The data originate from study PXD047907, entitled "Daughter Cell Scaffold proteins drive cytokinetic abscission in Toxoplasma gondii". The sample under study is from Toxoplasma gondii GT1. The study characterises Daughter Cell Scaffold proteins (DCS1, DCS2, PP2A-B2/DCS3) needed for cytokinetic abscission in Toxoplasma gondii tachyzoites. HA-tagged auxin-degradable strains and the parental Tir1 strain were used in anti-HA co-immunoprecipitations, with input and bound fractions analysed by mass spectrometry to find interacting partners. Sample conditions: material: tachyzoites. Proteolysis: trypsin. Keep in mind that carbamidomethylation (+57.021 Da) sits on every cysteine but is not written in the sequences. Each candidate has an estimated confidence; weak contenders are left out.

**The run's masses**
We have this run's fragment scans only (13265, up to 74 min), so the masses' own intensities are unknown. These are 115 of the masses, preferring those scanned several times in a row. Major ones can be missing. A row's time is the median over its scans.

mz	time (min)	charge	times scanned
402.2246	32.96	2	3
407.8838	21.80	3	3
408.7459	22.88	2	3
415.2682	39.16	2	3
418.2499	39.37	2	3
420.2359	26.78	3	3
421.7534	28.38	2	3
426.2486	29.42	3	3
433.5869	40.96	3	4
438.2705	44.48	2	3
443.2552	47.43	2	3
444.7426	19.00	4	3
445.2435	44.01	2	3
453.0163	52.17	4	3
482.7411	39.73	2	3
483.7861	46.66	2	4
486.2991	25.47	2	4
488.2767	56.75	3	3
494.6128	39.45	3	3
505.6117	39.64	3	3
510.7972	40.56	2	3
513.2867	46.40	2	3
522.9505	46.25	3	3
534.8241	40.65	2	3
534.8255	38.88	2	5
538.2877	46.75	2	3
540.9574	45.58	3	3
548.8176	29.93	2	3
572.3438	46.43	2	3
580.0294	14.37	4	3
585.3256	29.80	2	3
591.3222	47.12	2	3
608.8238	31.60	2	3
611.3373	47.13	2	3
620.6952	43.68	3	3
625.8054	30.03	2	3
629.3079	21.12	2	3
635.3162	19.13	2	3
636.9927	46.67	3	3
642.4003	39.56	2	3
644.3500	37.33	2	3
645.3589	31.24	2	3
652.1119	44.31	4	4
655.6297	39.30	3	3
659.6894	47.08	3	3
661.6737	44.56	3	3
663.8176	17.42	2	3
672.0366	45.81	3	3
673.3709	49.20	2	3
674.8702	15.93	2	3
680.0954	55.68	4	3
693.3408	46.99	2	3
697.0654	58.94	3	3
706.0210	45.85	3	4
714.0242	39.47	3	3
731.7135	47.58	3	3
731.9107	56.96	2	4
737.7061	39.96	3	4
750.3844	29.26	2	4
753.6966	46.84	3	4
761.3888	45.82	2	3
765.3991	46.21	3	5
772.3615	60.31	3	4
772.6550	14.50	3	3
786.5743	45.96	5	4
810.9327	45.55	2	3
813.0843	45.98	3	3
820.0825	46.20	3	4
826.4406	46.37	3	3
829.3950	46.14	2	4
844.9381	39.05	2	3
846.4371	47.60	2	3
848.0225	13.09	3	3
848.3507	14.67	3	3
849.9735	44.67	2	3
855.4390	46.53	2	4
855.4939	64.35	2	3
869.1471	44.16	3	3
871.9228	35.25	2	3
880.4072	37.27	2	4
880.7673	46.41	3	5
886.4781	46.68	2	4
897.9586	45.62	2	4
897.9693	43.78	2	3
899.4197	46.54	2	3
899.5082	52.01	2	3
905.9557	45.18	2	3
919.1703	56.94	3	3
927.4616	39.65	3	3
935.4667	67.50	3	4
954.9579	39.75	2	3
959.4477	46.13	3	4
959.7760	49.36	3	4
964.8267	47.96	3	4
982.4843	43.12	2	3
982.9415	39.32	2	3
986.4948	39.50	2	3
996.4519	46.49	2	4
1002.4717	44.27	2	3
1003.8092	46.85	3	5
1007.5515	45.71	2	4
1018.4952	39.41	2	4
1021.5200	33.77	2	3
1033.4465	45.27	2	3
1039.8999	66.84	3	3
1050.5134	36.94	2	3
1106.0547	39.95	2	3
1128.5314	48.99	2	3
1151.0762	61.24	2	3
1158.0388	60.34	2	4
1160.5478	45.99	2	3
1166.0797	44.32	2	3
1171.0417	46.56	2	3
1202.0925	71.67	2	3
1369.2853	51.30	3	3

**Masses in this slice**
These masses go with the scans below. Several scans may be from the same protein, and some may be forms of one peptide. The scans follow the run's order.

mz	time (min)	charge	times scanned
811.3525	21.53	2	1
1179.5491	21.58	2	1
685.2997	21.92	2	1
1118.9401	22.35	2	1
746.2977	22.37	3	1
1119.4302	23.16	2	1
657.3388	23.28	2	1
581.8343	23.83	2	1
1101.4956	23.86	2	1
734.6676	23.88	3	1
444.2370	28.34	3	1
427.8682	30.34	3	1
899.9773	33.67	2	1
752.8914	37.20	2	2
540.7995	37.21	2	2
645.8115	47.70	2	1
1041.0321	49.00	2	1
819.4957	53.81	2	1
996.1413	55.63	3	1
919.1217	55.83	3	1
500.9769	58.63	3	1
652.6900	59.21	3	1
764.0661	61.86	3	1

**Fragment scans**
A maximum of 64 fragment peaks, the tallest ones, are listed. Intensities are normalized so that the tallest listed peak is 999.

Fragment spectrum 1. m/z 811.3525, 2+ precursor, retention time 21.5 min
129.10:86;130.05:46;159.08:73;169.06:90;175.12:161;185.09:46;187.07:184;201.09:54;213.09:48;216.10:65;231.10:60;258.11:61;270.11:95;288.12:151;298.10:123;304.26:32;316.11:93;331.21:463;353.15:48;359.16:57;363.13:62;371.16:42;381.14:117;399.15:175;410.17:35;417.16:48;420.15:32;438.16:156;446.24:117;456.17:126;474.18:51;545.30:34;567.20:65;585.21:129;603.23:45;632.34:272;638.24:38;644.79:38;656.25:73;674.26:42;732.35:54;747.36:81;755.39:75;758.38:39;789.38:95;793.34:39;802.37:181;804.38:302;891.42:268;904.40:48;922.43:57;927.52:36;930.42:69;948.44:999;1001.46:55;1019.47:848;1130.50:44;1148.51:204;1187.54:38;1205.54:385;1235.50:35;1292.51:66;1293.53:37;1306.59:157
Top hit: EGETGEAGSGDSVDGVR (0.99)
From: Phosphoglycerate mutase family protein (TGGT1_221460, S7ULE8)
Fragment annotation: {"y1 +R": 175.12, "y3 +GV": 331.21, "y4 +D": 446.24, "y5 +V": 545.30, "y6 +S": 632.34, "y7 +D": 747.36, "y8 +G": 804.38, "y9 +S": 891.42, "y10 +G": 948.44, "y11 +A": 1019.47, "y12 +E": 1148.51, "y13 +G": 1205.54, "y14 +T": 1306.59, "b2 +EG": 187.07, "b3 +E": 316.11, "b4 +T": 417.16, "b5 +G": 474.18, "b6 +E": 603.23, "b7 +A": 674.26, "y10-H2O": 930.42, "y11-H2O": 1001.46, "y12-H2O": 1130.50, "y13-H2O": 1187.54, "y14-H2O^2": 644.79, "b2-H2O": 169.06, "b3-H2O": 298.10, "b4-H2O": 399.15, "b5-H2O": 456.17, "b6-H2O": 585.21, "b7-H2O": 656.25, "a2": 159.08, "a3": 288.12, "internal EA": 201.09, "internal ET-H2O": 213.09, "internal AGS": 216.10, "internal ET": 231.10, "internal GEA": 258.11, "internal TGEA": 359.16}

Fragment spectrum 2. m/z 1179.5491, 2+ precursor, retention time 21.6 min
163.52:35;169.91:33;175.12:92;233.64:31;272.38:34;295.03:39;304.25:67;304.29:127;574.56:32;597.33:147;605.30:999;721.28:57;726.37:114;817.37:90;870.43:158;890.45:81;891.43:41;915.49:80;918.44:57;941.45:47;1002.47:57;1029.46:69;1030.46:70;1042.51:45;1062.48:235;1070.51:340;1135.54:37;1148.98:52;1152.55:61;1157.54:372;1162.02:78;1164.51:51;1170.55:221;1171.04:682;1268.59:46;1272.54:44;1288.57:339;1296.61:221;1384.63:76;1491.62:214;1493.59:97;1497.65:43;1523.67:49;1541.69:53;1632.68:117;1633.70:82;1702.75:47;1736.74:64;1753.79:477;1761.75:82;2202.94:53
Top hit: RTPLEESQEPEGSTPDSQQSR (0.90)
From: Micronemal protein 6 (MIC6, Q9XYH7)
Fragment annotation: {"y1 +R": 175.12, "y5": 605.30, "y7 +PD": 817.37, "y8 +T": 918.44, "y10 +GS": 1062.48, "y12 +PE": 1288.57, "y15 +SQE": 1632.68, "y16 +E": 1761.75, "b5": 597.33, "b6 +E": 726.37, "b9 +SQE": 1070.51, "b11 +PE": 1296.61, "b14 +GST": 1541.69, "b16 +PD": 1753.79, "b16-NH3": 1736.74, "a9": 1042.51, "precursor-H2O^2": 1170.55, "precursor-NH3^2": 1171.04}

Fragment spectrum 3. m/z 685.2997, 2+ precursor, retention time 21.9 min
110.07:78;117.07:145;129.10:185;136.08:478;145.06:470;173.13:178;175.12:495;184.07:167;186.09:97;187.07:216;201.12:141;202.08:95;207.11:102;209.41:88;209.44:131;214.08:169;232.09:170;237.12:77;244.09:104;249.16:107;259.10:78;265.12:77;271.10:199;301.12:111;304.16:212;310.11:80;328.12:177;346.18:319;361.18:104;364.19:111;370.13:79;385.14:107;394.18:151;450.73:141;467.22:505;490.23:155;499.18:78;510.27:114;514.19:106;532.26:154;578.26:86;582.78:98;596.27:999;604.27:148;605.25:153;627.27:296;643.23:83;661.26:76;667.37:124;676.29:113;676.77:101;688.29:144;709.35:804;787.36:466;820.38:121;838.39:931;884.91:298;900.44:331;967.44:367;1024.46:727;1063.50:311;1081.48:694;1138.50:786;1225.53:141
Top hit: SGSGGGEEIEYER (0.99)
From: Micronemal protein 6 (MIC6, Q9XYH7)
Fragment annotation: {"y1 +R": 175.12, "y2 +E": 304.16, "y3 +Y": 467.22, "y4 +E": 596.27, "y5 +I": 709.35, "y6 +E": 838.39, "y7 +E": 967.44, "y8 +G": 1024.46, "y9 +G": 1081.48, "y10 +G": 1138.50, "y11 +S": 1225.53, "b2 +SG": 145.06, "b3 +S": 232.09, "y4-H2O": 578.26, "y6-H2O": 820.38, "y11-H2O^2": 604.27, "b3-H2O": 214.08, "b4-H2O": 271.10, "b5-H2O": 328.12, "b6-H2O": 385.14, "b7-H2O": 514.19, "b8-H2O": 643.23, "a2": 117.07, "precursor-H2O^2": 676.29, "internal GSG-H2O": 184.07, "internal GE": 187.07, "internal GSG": 202.08, "internal GGE": 244.09, "internal GGGE": 301.12, "imm(Y)": 136.08}

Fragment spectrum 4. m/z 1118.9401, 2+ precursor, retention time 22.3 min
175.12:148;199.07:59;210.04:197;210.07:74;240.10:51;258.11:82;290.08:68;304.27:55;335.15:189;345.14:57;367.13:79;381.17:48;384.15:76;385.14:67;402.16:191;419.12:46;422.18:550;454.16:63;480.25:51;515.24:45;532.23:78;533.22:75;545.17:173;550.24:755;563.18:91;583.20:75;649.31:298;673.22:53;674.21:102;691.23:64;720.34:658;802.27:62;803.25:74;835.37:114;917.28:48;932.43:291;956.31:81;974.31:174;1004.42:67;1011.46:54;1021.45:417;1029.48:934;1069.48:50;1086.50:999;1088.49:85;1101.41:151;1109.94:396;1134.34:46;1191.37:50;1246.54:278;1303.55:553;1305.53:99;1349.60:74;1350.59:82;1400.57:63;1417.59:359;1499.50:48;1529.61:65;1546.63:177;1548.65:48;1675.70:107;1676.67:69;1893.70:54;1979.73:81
Top hit: QESGCEENGCGPPDAVQSCR (0.99)
From: Micronemal protein 6 (MIC6, Q9XYH7)
Fragment annotation: {"y1 +R": 175.12, "y2 +C": 335.15, "y3 +S": 422.18, "y4 +Q": 550.24, "y5 +V": 649.31, "y6 +A": 720.34, "y7 +D": 835.37, "y8 +P": 932.43, "y9 +P": 1029.48, "y10 +G": 1086.50, "y11 +C": 1246.54, "y12 +G": 1303.55, "y13 +N": 1417.59, "y14 +E": 1546.63, "y15 +E": 1675.70, "b2 +QE": 258.11, "b3 +S": 345.14, "b4 +G": 402.16, "b6 +CE": 691.23, "y4-H2O": 532.23, "y4-NH3": 533.22, "y9-H2O": 1011.46, "y10-NH3": 1069.48, "y13-NH3": 1400.57, "y14-NH3": 1529.61, "b2-H2O": 240.10, "b4-H2O": 384.15, "b4-NH3": 385.14, "b5-NH3": 545.17, "b6-H2O": 673.22, "b6-NH3": 674.21, "b7-H2O": 802.27, "b7-NH3": 803.25, "b9-NH3": 974.31, "b10-NH3": 1134.34, "b11-NH3": 1191.37, "b14-H2O": 1499.50, "precursor-H2O^2": 1109.94, "internal CE": 290.08, "internal PPDA": 381.17, "internal CEE": 419.12, "internal PPDAV": 480.25}

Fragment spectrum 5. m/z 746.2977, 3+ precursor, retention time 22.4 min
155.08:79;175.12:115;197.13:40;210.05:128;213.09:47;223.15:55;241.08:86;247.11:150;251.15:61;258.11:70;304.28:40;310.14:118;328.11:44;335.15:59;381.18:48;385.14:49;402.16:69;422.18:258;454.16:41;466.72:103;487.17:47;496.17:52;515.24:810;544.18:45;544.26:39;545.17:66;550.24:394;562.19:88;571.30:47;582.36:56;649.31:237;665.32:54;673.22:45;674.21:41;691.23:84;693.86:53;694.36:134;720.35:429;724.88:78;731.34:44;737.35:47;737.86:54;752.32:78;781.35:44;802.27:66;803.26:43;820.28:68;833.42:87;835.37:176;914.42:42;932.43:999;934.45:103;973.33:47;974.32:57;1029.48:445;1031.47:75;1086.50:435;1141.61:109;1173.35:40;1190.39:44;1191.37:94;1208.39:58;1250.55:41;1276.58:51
The same neutral mass as scan 4, at another charge and at about the same time. Recurring here: scan 4's y3, y4, y5, y6, y7, y8, y9 and y10.
Top hit: QESGCEENGCGPPDAVQSCR (0.99)
From: Micronemal protein 6 (MIC6, Q9XYH7)
Fragment annotation: {"y1 +R": 175.12, "y2 +C": 335.15, "y3 +S": 422.18, "y4 +Q": 550.24, "y5 +V": 649.31, "y6 +A": 720.35, "y7 +D": 835.37, "y8 +P": 932.43, "y8^2": 466.72, "y9 +P": 1029.48, "y9^2": 515.24, "y10 +G": 1086.50, "b2 +QE": 258.11, "b4 +SG": 402.16, "b5 +C": 562.19, "b6 +E": 691.23, "b7 +E": 820.28, "b11": 1208.39, "y8-H2O": 914.42, "b2-NH3": 241.08, "b3-NH3": 328.11, "b4-NH3": 385.14, "b5-H2O": 544.18, "b5-NH3": 545.17, "b6-H2O": 673.22, "b6-NH3": 674.21, "b7-H2O": 802.27, "b9-H2O": 973.33, "b9-NH3": 974.32, "b11-H2O": 1190.39, "b11-NH3": 1191.37, "internal GP": 155.08, "internal PD": 213.09, "internal PPD": 310.14, "internal PPDA": 381.18}

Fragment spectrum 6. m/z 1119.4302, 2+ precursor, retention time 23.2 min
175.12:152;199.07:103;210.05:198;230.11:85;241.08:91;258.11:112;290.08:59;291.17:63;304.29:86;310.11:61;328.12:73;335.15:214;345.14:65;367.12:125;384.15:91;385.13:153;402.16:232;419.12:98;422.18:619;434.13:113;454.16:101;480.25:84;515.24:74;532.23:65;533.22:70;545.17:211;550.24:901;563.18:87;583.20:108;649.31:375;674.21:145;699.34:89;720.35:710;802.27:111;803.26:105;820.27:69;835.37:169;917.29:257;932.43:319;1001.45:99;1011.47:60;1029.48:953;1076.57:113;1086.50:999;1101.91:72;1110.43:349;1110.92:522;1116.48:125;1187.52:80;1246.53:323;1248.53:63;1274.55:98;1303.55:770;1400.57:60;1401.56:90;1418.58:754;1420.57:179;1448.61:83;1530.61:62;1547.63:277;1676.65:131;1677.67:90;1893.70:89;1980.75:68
Against scan 5, this peptide measures about 0.97 Da heavier. Shared peaks include scan 5's y3, y4, y5, y6, y7, y8, y9 and y10.
Top hit: QESGCEEN[+0.9840]GCGPPDAVQSCR (0.99)
From: Micronemal protein 6 (MIC6, Q9XYH7)
Fragment annotation: {"y1 +R": 175.12, "y2 +C": 335.15, "y3 +S": 422.18, "y4 +Q": 550.24, "y5 +V": 649.31, "y6 +A": 720.35, "y7 +D": 835.37, "y8 +P": 932.43, "y9 +P": 1029.48, "y10 +G": 1086.50, "y11 +C": 1246.53, "y12 +G": 1303.55, "y13 +N[+0.9840]": 1418.58, "y14 +E": 1547.63, "y17 +GCE": 1893.70, "y18 +S": 1980.75, "b2 +QE": 258.11, "b3 +S": 345.14, "b4 +G": 402.16, "b7 +CEE": 820.27, "y4-H2O": 532.23, "y4-NH3": 533.22, "y9-H2O": 1011.47, "y13-H2O": 1400.57, "y13-NH3": 1401.56, "b2-NH3": 241.08, "b3-NH3": 328.12, "b4-H2O": 384.15, "b4-NH3": 385.13, "b5-NH3": 545.17, "b6-NH3": 674.21, "b7-H2O": 802.27, "b8-H2O": 917.29, "a2": 230.11, "precursor-H2O^2": 1110.43, "precursor-NH3^2": 1110.92, "internal CE": 290.08, "internal CEE": 419.12, "internal ESGC": 434.13, "internal PPDAV": 480.25}

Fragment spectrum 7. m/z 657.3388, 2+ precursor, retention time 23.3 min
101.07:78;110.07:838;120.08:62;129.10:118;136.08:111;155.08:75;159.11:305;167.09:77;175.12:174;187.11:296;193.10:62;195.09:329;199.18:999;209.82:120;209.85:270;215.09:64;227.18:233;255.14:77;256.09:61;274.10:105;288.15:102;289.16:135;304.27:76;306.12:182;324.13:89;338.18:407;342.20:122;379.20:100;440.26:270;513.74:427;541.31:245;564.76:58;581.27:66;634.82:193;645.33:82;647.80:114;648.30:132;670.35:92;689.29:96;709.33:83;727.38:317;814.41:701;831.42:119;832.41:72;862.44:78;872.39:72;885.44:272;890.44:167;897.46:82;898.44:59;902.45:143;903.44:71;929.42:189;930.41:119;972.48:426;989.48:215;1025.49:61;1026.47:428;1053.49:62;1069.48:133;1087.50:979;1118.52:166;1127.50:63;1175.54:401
Top hit: LIDSASGETPAPR (0.99)
From: Kelch repeat-containing protein (TGGT1_229000, S7V253)
Fragment annotation: {"y1 +R": 175.12, "y4 +PAP": 440.26, "y5 +T": 541.31, "y6 +E": 670.35, "y7 +G": 727.38, "y8 +S": 814.41, "y9 +A": 885.44, "y10 +S": 972.48, "y11 +D": 1087.50, "b2 +LI": 227.18, "b3 +D": 342.20, "y2-NH3": 255.14, "y11-H2O": 1069.48, "a2": 199.18, "internal DSA-H2O": 256.09, "internal DSA": 274.10}

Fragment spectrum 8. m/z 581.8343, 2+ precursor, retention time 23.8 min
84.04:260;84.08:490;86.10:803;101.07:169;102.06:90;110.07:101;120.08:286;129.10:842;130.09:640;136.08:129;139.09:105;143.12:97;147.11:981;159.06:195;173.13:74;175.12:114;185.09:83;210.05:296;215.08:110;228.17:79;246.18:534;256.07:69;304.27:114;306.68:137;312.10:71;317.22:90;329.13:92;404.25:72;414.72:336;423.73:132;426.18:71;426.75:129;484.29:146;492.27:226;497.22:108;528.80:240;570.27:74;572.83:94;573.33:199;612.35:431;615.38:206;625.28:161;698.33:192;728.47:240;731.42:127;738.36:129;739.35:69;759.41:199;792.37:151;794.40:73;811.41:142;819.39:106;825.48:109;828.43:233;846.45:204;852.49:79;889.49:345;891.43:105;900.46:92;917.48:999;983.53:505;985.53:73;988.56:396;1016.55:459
Top hit: RVEVQFSAVK (0.99)
From: RNA recognition motif-containing protein (TGGT1_223930, A0A125YNA0)
Fragment annotation: {"y1 +K": 147.11, "y2 +V": 246.18, "y3 +A": 317.22, "y4 +S": 404.25, "b4": 484.29, "b5 +Q": 612.35, "b5^2": 306.68, "b6 +F": 759.41, "b7 +S": 846.45, "b7^2": 423.73, "b8 +A": 917.48, "b9 +V": 1016.55, "y1-H2O": 129.10, "y1-NH3": 130.09, "y2-H2O": 228.17, "y9-H2O": 988.56, "b7-H2O": 828.43, "b7-H2O^2": 414.72, "b8-NH3": 900.46, "a6": 731.42, "a8": 889.49, "precursor-H2O^2": 572.83, "imm(E-H2O)": 84.04, "imm(K-NH3)": 84.08, "imm(Q)": 101.07, "imm(E)": 102.06, "imm(F)": 120.08}

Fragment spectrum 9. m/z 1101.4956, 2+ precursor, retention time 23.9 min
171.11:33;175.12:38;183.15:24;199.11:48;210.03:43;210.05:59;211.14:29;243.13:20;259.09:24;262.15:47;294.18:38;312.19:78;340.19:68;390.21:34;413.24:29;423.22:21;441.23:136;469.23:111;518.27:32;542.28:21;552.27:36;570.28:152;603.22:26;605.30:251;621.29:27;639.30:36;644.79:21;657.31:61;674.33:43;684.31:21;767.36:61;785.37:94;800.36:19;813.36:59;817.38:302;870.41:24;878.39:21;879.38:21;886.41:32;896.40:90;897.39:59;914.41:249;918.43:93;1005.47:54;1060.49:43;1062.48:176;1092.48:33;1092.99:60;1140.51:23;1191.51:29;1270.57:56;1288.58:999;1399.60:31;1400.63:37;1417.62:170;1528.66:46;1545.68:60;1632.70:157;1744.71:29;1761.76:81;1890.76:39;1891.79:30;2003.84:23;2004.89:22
Compared with scan 2, the neutral mass is about 156.11 Da lighter. The peaks in common include that scan's y1, y5, y7, y8, y10, y12, y15 and y16. Moved by the same mass: that scan's b5 to 441.23 (b4 here), b6 to 570.28 (b5 here), b9 to 914.41 (b8 here), b11 to 1140.51 (b10 here).
Top hit: TPLEESQEPEGSTPDSQQSR (0.99)
From: Micronemal protein 6 (MIC6, Q9XYH7)
Fragment annotation: {"y1 +R": 175.12, "y2 +S": 262.15, "y3 +Q": 390.21, "y4 +Q": 518.27, "y5 +S": 605.30, "y7 +PD": 817.38, "y8 +T": 918.43, "y9 +S": 1005.47, "y10 +G": 1062.48, "y11 +E": 1191.51, "y12 +P": 1288.58, "y12^2": 644.79, "y13 +E": 1417.62, "y14 +Q": 1545.68, "y15 +S": 1632.70, "y16 +E": 1761.76, "b2 +TP": 199.11, "b3 +L": 312.19, "b4 +E": 441.23, "b5 +E": 570.28, "b6 +S": 657.31, "b7 +Q": 785.37, "b8 +E": 914.41, "b10 +PE": 1140.51, "y7-NH3": 800.36, "y12-H2O": 1270.57, "y13-H2O": 1399.60, "y14-NH3": 1528.66, "y16-NH3": 1744.71, "b3-H2O": 294.18, "b4-H2O": 423.22, "b5-H2O": 552.27, "b6-H2O": 639.30, "b7-H2O": 767.36, "b8-H2O": 896.40, "b8-NH3": 897.39, "a2": 171.11, "a4": 413.24, "a5": 542.28, "a8": 886.41, "precursor-H2O^2": 1092.48, "precursor-NH3^2": 1092.99, "internal PL-CO": 183.15, "internal PL": 211.14, "internal LE": 243.13, "internal EE": 259.09, "internal PLE": 340.19, "internal PLEE": 469.23}

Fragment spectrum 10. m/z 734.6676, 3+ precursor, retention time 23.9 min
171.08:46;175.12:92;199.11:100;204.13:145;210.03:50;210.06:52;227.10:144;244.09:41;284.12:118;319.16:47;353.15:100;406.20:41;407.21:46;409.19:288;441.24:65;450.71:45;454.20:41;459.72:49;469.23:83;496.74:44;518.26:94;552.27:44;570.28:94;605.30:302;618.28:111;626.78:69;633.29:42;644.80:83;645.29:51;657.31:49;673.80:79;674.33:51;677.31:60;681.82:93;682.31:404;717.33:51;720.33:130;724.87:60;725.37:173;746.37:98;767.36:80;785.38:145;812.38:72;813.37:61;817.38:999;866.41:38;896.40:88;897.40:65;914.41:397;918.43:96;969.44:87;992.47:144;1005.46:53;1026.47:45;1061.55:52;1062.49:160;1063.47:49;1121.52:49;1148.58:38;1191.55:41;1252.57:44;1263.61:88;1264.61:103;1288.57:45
The same neutral mass as scan 9, in a different charge state and at about the same time. Recurring here: scan 9's y4, y5, y7, y8, y9, y10, y12 and y12^2.
Top hit: TPLEESQEPEGSTPDSQQSR (0.99)
From: Micronemal protein 6 (MIC6, Q9XYH7)
Fragment annotation: {"y1 +R": 175.12, "y4 +QQS": 518.26, "y5 +S": 605.30, "y6 +D": 720.33, "y7 +P": 817.38, "y7^2": 409.19, "y8 +T": 918.43, "y8^2": 459.72, "y9 +S": 1005.46, "y10 +G": 1062.49, "y12 +PE": 1288.57, "y12^2": 644.80, "b2 +TP": 199.11, "b4 +LE": 441.24, "b5 +E": 570.28, "b6 +S": 657.31, "b7 +Q": 785.38, "b8 +E": 914.41, "y8-H2O^2": 450.71, "b5-H2O": 552.27, "b7-H2O": 767.36, "b8-H2O": 896.40, "b8-NH3": 897.40, "internal EP": 227.10, "internal PEG": 284.12, "internal PLEE": 469.23}

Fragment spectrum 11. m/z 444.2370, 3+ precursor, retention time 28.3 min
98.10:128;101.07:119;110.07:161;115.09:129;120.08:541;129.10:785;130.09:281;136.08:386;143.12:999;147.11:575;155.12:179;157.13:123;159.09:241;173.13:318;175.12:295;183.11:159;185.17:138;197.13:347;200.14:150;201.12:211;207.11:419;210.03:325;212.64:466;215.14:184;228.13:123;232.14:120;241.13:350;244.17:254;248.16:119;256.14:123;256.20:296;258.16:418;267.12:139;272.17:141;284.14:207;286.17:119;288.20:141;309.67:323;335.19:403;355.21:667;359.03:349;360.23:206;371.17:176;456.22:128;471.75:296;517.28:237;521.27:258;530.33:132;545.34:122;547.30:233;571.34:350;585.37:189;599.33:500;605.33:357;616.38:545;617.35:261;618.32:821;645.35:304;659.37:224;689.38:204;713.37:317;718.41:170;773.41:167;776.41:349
Top hit: TRPPFNPWSTK (0.99)
From: Uncharacterized protein (TGGT1_230180, S7WIN8)
Fragment annotation: {"y1 +K": 147.11, "y2 +T": 248.16, "y3 +S": 335.19, "y4 +W": 521.27, "y5 +P": 618.32, "y5^2": 309.67, "b2 +TR": 258.16, "b3 +P": 355.21, "b5 +PF": 599.33, "b6 +N": 713.37, "y1-H2O": 129.10, "y1-NH3": 130.09, "b2-NH3": 241.13, "a5": 571.34, "internal PWS": 371.17, "internal PPFN": 456.22, "imm(F)": 120.08, "imm(W)": 159.09}

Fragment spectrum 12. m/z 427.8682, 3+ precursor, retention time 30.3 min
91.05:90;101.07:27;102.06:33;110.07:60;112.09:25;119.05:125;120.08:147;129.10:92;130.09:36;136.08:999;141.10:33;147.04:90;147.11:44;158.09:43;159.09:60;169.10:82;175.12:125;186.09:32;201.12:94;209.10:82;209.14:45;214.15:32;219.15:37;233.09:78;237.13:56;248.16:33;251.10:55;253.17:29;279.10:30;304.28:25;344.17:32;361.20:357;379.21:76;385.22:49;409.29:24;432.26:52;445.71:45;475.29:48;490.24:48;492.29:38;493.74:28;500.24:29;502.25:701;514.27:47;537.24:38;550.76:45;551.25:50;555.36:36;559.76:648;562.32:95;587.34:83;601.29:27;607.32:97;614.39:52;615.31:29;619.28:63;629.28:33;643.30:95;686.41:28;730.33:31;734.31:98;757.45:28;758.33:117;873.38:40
Top hit: YDLRDEEWR (0.99)
From: Kelch repeat-containing protein (TGGT1_229000, S7V253)
Fragment annotation: {"y1 +R": 175.12, "y2 +W": 361.20, "y3 +E": 490.24, "y4 +E": 619.28, "y5 +D": 734.31, "y6^2 +R": 445.71, "y7^2 +L": 502.25, "y8^2 +D": 559.76, "b2 +YD": 279.10, "y1-NH3": 158.09, "y2-NH3": 344.17, "y6-NH3": 873.38, "y7-NH3^2": 493.74, "y8-H2O^2": 550.76, "y8-NH3^2": 551.25, "a2": 251.10, "internal DLR": 385.22, "internal DLRD": 500.24, "imm(E)": 102.06, "imm(R-NH3)": 112.09, "imm(Y)": 136.08, "imm(W)": 159.09}

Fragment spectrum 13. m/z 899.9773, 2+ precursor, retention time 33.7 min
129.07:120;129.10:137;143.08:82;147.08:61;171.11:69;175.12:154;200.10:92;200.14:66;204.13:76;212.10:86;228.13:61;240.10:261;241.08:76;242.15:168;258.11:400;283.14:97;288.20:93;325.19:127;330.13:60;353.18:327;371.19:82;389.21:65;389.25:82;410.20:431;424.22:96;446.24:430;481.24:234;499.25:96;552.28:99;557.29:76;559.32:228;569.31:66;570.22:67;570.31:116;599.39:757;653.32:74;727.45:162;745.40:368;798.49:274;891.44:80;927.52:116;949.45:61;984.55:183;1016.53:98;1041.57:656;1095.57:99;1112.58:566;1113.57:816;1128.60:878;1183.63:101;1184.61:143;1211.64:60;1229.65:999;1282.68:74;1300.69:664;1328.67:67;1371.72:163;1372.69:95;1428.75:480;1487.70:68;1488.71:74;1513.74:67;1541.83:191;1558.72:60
Top hit: EQLGAATSGGEAQPLTLR (0.90)
From: Pre-mRNA processing factor PRP3 (TGRH88_057850, A0A7J6JTR8)
Fragment annotation: {"y1 +R": 175.12, "y2 +L": 288.20, "y3 +T": 389.25, "y5 +PL": 599.39, "y6 +Q": 727.45, "y7 +A": 798.49, "y8 +E": 927.52, "y9 +G": 984.55, "y10 +G": 1041.57, "y11 +S": 1128.60, "y12 +T": 1229.65, "y13 +A": 1300.69, "y14 +A": 1371.72, "y15 +G": 1428.75, "y16 +L": 1541.83, "b2 +EQ": 258.11, "b3 +L": 371.19, "b5 +GA": 499.25, "y12-H2O": 1211.64, "y13-H2O": 1282.68, "b2-H2O": 240.10, "b2-NH3": 241.08, "b3-H2O": 353.18, "b4-H2O": 410.20, "b5-H2O": 481.24, "b7-H2O": 653.32, "internal GA": 129.07, "internal AA": 143.08, "internal LG": 171.11, "internal AQ": 200.10, "internal QL": 242.15}

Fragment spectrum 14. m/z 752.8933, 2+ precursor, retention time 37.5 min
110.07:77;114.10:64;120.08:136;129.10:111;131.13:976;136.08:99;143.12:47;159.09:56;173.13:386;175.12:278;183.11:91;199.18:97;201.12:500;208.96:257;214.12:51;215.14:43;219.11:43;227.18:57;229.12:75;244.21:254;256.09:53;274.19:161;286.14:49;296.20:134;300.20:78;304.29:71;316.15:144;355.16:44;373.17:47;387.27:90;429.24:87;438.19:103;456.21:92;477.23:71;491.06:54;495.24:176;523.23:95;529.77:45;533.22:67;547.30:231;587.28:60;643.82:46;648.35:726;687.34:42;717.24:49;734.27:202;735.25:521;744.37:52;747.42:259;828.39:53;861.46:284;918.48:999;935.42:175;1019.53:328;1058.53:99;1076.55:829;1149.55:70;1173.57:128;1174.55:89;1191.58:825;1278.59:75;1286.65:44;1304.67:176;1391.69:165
Top hit: ISLDGTGNVTCIVR (0.99)
From: Micronemal protein 6 (MIC6, Q9XYH7)
Fragment annotation: {"y1 +R": 175.12, "y2 +V": 274.19, "y3 +I": 387.27, "y4 +C": 547.30, "y5 +T": 648.35, "y6 +V": 747.42, "y7 +N": 861.46, "y8 +G": 918.48, "y9 +T": 1019.53, "y10 +G": 1076.55, "y11 +D": 1191.58, "y12 +L": 1304.67, "y13 +S": 1391.69, "b2 +IS": 201.12, "b4 +LD": 429.24, "y10-H2O": 1058.53, "y10-H2O^2": 529.77, "y11-H2O": 1173.57, "y11-NH3": 1174.55, "y11-H2O^2": 587.28, "y12-H2O": 1286.65, "y12-H2O^2": 643.82, "y13-H2O^2": 687.34, "b2-H2O": 183.11, "b3-H2O": 296.20, "a2": 173.13, "internal NV": 214.12, "internal LD": 229.12, "internal LDG": 286.14, "internal SLD": 316.15, "internal SLDG": 373.17}

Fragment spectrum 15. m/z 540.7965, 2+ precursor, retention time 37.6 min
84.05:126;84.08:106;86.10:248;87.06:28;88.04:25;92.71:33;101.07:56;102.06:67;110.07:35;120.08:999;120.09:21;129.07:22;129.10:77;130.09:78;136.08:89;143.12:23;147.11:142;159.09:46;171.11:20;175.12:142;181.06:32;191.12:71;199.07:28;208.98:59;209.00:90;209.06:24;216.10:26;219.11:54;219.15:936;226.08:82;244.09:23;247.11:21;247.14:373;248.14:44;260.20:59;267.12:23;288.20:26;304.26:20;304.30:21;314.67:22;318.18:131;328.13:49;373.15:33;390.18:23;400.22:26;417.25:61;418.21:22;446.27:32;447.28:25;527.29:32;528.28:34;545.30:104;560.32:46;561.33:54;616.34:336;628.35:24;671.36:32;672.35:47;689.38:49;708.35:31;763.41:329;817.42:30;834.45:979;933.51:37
Top hit: FVAFAQLER (0.99)
From: Kelch repeat-containing protein (TGGT1_229000, S7V253)
Fragment annotation: {"y1 +R": 175.12, "y3 +LE": 417.25, "y4 +Q": 545.30, "y5 +A": 616.34, "y6 +F": 763.41, "y7 +A": 834.45, "y8 +V": 933.51, "b2 +FV": 247.14, "b3 +A": 318.18, "y3-NH3": 400.22, "y4-H2O": 527.29, "y4-NH3": 528.28, "y7-NH3": 817.42, "a2": 219.15, "internal VA-CO": 143.12, "internal VA": 171.11, "internal AF-CO": 191.12, "internal AF": 219.11, "internal AFAQ": 418.21, "imm(E-H2O)": 84.05, "imm(L/I)": 86.10, "imm(Q)": 101.07, "imm(E)": 102.06, "imm(F)": 120.08}

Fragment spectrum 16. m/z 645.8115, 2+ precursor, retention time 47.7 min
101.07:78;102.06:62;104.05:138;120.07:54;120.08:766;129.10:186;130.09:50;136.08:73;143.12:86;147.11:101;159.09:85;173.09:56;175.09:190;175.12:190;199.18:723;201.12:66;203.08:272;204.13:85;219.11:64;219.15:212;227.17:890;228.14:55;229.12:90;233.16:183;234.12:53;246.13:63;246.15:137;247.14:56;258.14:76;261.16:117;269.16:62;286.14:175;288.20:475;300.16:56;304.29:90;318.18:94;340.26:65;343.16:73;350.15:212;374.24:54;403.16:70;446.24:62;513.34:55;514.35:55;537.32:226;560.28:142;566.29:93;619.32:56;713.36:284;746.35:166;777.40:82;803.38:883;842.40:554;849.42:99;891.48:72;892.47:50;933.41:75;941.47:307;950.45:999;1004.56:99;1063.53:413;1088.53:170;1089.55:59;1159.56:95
Top hit: MAFVEFYDLR (0.99)
From: RNA recognition motif-containing protein (TGGT1_223930, A0A125YNA0)
Fragment annotation: {"y1 +R": 175.12, "y2 +L": 288.20, "y4 +YD": 566.29, "y5 +F": 713.36, "y6 +E": 842.40, "y7 +V": 941.47, "y8 +F": 1088.53, "y9 +A": 1159.56, "b2 +MA": 203.08, "b3 +F": 350.15, "a2": 175.09, "internal AFV": 318.18, "imm(E)": 102.06, "imm(M)": 104.05, "imm(F)": 120.08, "imm(Y)": 136.08}
Another precursor seems to contribute: LLIFGWNAEAR/2 at m/z 645.35, with b2 227.17, y2 246.15, b3 340.26, y4 446.24, y5 560.28, y6 746.35, y7 803.38, y8 950.45, y9 1063.53

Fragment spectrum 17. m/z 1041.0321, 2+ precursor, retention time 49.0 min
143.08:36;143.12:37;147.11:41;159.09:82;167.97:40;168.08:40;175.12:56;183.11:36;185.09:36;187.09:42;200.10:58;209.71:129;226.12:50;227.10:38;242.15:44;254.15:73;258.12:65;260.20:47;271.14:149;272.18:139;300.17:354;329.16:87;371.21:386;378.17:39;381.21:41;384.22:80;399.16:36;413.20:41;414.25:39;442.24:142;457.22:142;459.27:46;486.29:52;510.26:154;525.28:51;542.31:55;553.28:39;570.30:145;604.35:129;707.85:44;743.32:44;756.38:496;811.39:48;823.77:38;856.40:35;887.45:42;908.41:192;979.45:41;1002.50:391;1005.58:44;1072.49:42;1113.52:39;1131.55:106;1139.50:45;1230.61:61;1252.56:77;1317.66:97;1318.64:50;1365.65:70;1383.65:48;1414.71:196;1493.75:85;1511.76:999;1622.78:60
Top hit: IWAAQPPSVEPWDACILK (0.99)
From: Pre-mRNA processing factor PRP3 (TGRH88_057850, A0A7J6JTR8)
Fragment annotation: {"y1 +K": 147.11, "y2 +L": 260.20, "y5 +ACI": 604.35, "y8 +PWD": 1002.50, "y9 +E": 1131.55, "y10 +V": 1230.61, "y11 +S": 1317.66, "y12 +P": 1414.71, "y12^2": 707.85, "y13 +P": 1511.76, "y13^2": 756.38, "b2 +IW": 300.17, "b3 +A": 371.21, "b4 +A": 442.24, "b5 +Q": 570.30, "y7-H2O": 887.45, "y9-H2O": 1113.52, "y13-H2O": 1493.75, "y14-NH3": 1622.78, "a2": 272.18, "a4": 414.25, "a5": 542.31, "internal AA": 143.08, "internal PS": 185.09, "internal AQ": 200.10, "internal QP": 226.12, "internal EP": 227.10, "internal WA": 258.12, "internal AAQ": 271.14, "internal WAA": 329.16, "internal PPSV": 381.21, "internal PWD": 399.16, "internal PSVE": 413.20, "internal WAAQ": 457.22, "internal PPSVE": 510.26, "internal PWDACI": 743.32, "imm(W)": 159.09}

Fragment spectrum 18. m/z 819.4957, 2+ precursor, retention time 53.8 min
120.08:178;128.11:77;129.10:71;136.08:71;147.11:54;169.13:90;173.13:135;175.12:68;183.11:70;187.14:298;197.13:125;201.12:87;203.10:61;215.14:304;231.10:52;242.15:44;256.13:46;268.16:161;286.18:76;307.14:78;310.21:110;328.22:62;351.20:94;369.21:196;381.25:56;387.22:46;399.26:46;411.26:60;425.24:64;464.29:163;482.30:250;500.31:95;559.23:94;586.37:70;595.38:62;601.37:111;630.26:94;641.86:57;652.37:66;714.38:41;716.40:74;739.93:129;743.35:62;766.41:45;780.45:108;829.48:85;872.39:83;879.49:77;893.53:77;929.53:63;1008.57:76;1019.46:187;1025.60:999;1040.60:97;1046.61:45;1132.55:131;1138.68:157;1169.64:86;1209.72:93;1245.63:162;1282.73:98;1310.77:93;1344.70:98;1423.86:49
Top hit: TILTALPVLDNLNLK (0.99)
From: Phosphoglycerate mutase family protein (TGGT1_221460, S7ULE8)
Fragment annotation: {"y1 +K": 147.11, "y5": 601.37, "y6 +D": 716.40, "y7 +L": 829.48, "y9 +PV": 1025.60, "y10 +L": 1138.68, "y11 +A": 1209.72, "y12 +T": 1310.77, "y13 +L": 1423.86, "b2 +TI": 215.14, "b3 +L": 328.22, "b5 +TA": 500.31, "y1-H2O": 129.10, "y9-NH3": 1008.57, "b2-H2O": 197.13, "b3-H2O": 310.21, "b4-H2O": 411.26, "b5-H2O": 482.30, "b6-H2O": 595.38, "a2": 187.14, "internal LTA-H2O": 268.16, "internal LTA": 286.18, "internal ALPV": 381.25, "internal ILTA": 399.26, "internal PVLD": 425.24, "internal PVLDNL": 652.37}

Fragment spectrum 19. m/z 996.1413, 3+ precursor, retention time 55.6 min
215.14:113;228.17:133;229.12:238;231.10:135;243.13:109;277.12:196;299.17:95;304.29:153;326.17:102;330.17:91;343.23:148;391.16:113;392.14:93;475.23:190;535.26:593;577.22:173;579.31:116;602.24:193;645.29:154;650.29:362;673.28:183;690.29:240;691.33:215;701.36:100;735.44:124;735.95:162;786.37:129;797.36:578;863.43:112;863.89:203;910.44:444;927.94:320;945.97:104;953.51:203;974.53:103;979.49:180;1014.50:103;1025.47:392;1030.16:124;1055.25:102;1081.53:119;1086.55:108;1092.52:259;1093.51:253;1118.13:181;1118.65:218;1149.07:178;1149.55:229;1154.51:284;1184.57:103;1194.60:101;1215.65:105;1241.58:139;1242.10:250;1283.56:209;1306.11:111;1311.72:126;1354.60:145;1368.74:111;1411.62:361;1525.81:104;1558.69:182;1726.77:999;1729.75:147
Top hit: LDFENALTEVKPAFGAEEDLFDSCLR (0.99)
From: Vesicle-fusing ATPase (TGGT1_318510, A0A125YPA5)
Fragment annotation: {"y4": 535.26, "y5 +D": 650.29, "y6 +F": 797.36, "y7 +L": 910.44, "y8 +D": 1025.47, "y9 +E": 1154.51, "y10 +E": 1283.56, "y11 +A": 1354.60, "y12 +G": 1411.62, "y13 +F": 1558.69, "y15 +PA": 1726.77, "y15^2": 863.89, "y16^2 +K": 927.94, "y19^2 +TEV": 1092.52, "y20^2 +L": 1149.07, "y21^2 +A": 1184.57, "y22^2 +N": 1241.58, "y23^2 +E": 1306.11, "b2 +LD": 229.12, "b5-NH3": 602.24, "b6-NH3": 673.28, "b7-NH3": 786.37, "b20-H2O^2": 1086.55, "internal LT": 215.14, "internal VK": 228.17, "internal TE": 231.10, "internal FE": 277.12, "internal NAL": 299.17, "internal TEV": 330.17, "internal FEN": 391.16, "internal DFE": 392.14, "y22^2 13C": 1242.10}

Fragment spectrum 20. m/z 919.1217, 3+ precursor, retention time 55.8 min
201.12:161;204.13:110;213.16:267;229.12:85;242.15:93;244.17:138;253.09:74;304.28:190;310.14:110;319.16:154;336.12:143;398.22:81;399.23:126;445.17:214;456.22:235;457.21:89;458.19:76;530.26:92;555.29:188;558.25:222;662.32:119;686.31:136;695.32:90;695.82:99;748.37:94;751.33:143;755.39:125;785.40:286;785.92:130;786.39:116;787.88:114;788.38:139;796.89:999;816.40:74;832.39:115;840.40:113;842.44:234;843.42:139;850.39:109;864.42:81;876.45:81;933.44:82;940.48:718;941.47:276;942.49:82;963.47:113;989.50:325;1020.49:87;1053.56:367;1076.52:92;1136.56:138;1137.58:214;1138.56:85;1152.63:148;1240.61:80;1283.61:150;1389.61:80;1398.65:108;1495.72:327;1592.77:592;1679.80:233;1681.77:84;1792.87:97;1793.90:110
Top hit: LVYGDSASGILSPPDFFFSSIVHDGK (0.99)
From: Kelch repeat-containing protein (TGGT1_229000, S7V253)
Fragment annotation: {"y2 +GK": 204.13, "y3 +D": 319.16, "y4 +H": 456.22, "y5 +V": 555.29, "y7 +SI": 755.39, "y8 +S": 842.44, "y9 +F": 989.50, "y10 +F": 1136.56, "y12 +DF": 1398.65, "y13 +P": 1495.72, "y14 +P": 1592.77, "y14^2": 796.89, "y15 +S": 1679.80, "y15^2": 840.40, "y16 +L": 1792.87, "b2 +LV": 213.16, "b9": 850.39, "b10 +I": 963.47, "y14-H2O^2": 787.88, "y14-NH3^2": 788.38, "b5-H2O": 530.26, "b9-H2O": 832.39, "internal LS": 201.12, "internal HD": 253.09, "internal PPD": 310.14, "internal YGD": 336.12}

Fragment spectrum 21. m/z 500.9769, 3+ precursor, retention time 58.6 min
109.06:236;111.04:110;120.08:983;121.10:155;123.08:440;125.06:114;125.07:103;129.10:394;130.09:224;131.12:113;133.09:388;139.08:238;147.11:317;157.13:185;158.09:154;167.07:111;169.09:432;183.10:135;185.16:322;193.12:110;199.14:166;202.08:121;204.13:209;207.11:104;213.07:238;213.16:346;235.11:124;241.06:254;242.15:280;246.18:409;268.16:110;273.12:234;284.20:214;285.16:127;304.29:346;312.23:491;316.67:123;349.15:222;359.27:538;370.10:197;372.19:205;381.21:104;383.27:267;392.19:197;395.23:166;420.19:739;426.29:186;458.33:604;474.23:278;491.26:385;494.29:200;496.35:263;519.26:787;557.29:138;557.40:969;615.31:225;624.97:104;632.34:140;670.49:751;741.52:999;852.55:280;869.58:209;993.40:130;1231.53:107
Top hit: FSNAVLQALVVLVK (0.99)
From: Vesicle-fusing ATPase (TGGT1_318510, A0A125YPA5)
Fragment annotation: {"y1 +K": 147.11, "y2 +V": 246.18, "y3 +L": 359.27, "y4 +V": 458.33, "y5 +V": 557.40, "y6 +L": 670.49, "y7 +A": 741.52, "y8 +Q": 869.58, "b2 +FS": 235.11, "b3 +N": 349.15, "b4 +A": 420.19, "b5 +V": 519.26, "b6 +L": 632.34, "y1-H2O": 129.10, "y1-NH3": 130.09, "y8-NH3": 852.55, "b6-NH3": 615.31, "a2": 207.11, "a4": 392.19, "a5": 491.26, "internal VL-CO": 185.16, "internal VV": 199.14, "internal SN": 202.08, "internal VL": 213.16, "internal LQ": 242.15, "internal SNA": 273.12, "internal AVL": 284.20, "internal LVV": 312.23, "internal SNAV": 372.19, "internal ALVV": 383.27, "imm(F)": 120.08}

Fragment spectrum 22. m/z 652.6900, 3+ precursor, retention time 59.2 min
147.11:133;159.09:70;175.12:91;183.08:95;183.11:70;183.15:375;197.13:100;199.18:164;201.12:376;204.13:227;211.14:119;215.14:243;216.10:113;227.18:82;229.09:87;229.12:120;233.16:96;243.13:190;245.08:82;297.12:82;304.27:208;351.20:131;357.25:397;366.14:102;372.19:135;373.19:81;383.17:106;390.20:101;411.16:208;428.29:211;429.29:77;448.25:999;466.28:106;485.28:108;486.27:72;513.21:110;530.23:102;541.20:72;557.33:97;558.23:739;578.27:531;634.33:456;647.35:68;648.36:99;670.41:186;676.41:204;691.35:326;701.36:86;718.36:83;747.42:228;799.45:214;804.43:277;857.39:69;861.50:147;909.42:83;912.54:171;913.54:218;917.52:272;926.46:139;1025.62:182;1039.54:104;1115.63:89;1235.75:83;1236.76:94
Top hit: IDGVEALNNILLIGMTNR (0.90)
From: Vesicle-fusing ATPase (TGGT1_318510, A0A125YPA5)
Fragment annotation: {"y1 +R": 175.12, "y3 +TN": 390.20, "y5 +GM": 578.27, "y6 +I": 691.35, "y7 +L": 804.43, "y8 +L": 917.52, "b2 +ID": 229.12, "b9": 926.46, "b10 +I": 1039.54, "y3-NH3": 373.19, "b9-NH3": 909.42, "a2": 201.12}
Another precursor seems to contribute: EIFISQPILLELEAPIK/3 at m/z 651.72, with y1 147.11, b2 243.13, y3 357.25, y5 557.33, y6 670.41, y7 799.45, y8 912.54, y9 1025.62, y11 1235.75

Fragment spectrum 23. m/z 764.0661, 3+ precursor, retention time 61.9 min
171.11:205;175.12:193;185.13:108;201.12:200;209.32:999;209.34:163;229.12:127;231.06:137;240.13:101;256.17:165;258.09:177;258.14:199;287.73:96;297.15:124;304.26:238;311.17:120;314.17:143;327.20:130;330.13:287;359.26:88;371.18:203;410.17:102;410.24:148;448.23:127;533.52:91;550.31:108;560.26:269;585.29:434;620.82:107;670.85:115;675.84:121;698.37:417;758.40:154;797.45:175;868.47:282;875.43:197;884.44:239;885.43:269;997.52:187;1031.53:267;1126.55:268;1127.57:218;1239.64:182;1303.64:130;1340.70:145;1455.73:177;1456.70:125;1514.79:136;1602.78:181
Top hit: AVGSLLFFDTLEEAVLHCIR (0.99)
From: Pyruvate phosphate dikinase, pep/pyruvate binding domain-containing protein (TGGT1_290960, S7W4G5)
Fragment annotation: {"y1 +R": 175.12, "y3 +CI": 448.23, "y4 +H": 585.29, "y5 +L": 698.37, "y6 +V": 797.45, "y7 +A": 868.47, "y8 +E": 997.52, "y9 +E": 1126.55, "y10 +L": 1239.64, "y11 +T": 1340.70, "y11^2": 670.85, "y12 +D": 1455.73, "y13 +F": 1602.78, "y14^2 +F": 875.43, "b2 +AV": 171.11, "b4-H2O": 297.15, "b5-H2O": 410.24, "precursor-NH3^3": 758.40, "internal GSL-H2O": 240.13, "internal GSL": 258.14, "internal EEA": 330.13}

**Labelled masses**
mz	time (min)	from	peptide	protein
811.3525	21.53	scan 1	EGETGEAGSGDSVDGVR	Phosphoglycerate mutase family protein (S7ULE8)
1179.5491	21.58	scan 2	RTPLEESQEPEGSTPDSQQSR	MIC6
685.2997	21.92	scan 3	SGSGGGEEIEYER	MIC6
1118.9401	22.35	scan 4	QESGCEENGCGPPDAVQSCR	MIC6
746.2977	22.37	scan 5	QESGCEENGCGPPDAVQSCR	MIC6
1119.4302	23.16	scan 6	QESGCEEN[+0.9840]GCGPPDAVQSCR	MIC6
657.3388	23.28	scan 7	LIDSASGETPAPR	Kelch repeat-containing protein (S7V253)
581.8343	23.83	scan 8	RVEVQFSAVK	RNA recognition motif-containing protein (A0A125YNA0)
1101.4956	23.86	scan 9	TPLEESQEPEGSTPDSQQSR	MIC6
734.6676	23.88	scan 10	TPLEESQEPEGSTPDSQQSR	MIC6
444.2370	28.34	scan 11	TRPPFNPWSTK	Uncharacterized protein (S7WIN8)
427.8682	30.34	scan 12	YDLRDEEWR	Kelch repeat-containing protein (S7V253)
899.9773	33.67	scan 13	EQLGAATSGGEAQPLTLR	Pre-mRNA processing factor PRP3 (A0A7J6JTR8)
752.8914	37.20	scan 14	ISLDGTGNVTCIVR	MIC6
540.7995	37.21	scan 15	FVAFAQLER	Kelch repeat-containing protein (S7V253)
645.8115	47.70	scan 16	MAFVEFYDLR	RNA recognition motif-containing protein (A0A125YNA0)
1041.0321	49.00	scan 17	IWAAQPPSVEPWDACILK	Pre-mRNA processing factor PRP3 (A0A7J6JTR8)
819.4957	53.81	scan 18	TILTALPVLDNLNLK	Phosphoglycerate mutase family protein (S7ULE8)
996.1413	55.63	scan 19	LDFENALTEVKPAFGAEEDLFDSCLR	Vesicle-fusing ATPase (A0A125YPA5)
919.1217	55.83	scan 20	LVYGDSASGILSPPDFFFSSIVHDGK	Kelch repeat-containing protein (S7V253)
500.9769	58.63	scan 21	FSNAVLQALVVLVK	Vesicle-fusing ATPase (A0A125YPA5)
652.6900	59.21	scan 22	IDGVEALNNILLIGMTNR	Vesicle-fusing ATPase (A0A125YPA5)
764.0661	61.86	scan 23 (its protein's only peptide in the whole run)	AVGSLLFFDTLEEAVLHCIR	Pyruvate phosphate dikinase, pep/pyruvate binding domain-containing protein (S7W4G5) (rests on one peptide)

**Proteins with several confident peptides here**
- Scans 1 and 18: 2 peptides of Phosphoglycerate mutase family protein (TGGT1_221460, S7ULE8). These scans cover residues 193-209 and 218-232 of its 450 residues.
- Scans 2, 3, 4, 5, 6, 9, 10 and 14: 5 peptides of Micronemal protein 6 (MIC6, Q9XYH7). These scans cover residues 130-163, 244-264 and 315-327 of its 349 residues.
- Scans 7, 12, 15 and 20: 4 peptides of Kelch repeat-containing protein (TGGT1_229000, S7V253). These scans cover residues 145-170, 361-382 and 570-578 of its 620 residues.
- Scans 8 and 16: 2 peptides of RNA recognition motif-containing protein (TGGT1_223930, A0A125YNA0). These scans cover residues 103-112 and 130-139 of its 382 residues.
- Scans 13 and 17: 2 peptides of Pre-mRNA processing factor PRP3 (TGRH88_057850, A0A7J6JTR8). These scans cover residues 143-160 and 387-404 of its 693 residues.
- Scans 19, 21 and 22: 3 peptides of Vesicle-fusing ATPase (TGGT1_318510, A0A125YPA5). These scans cover residues 360-377, 478-503 and 617-630 of its 751 residues.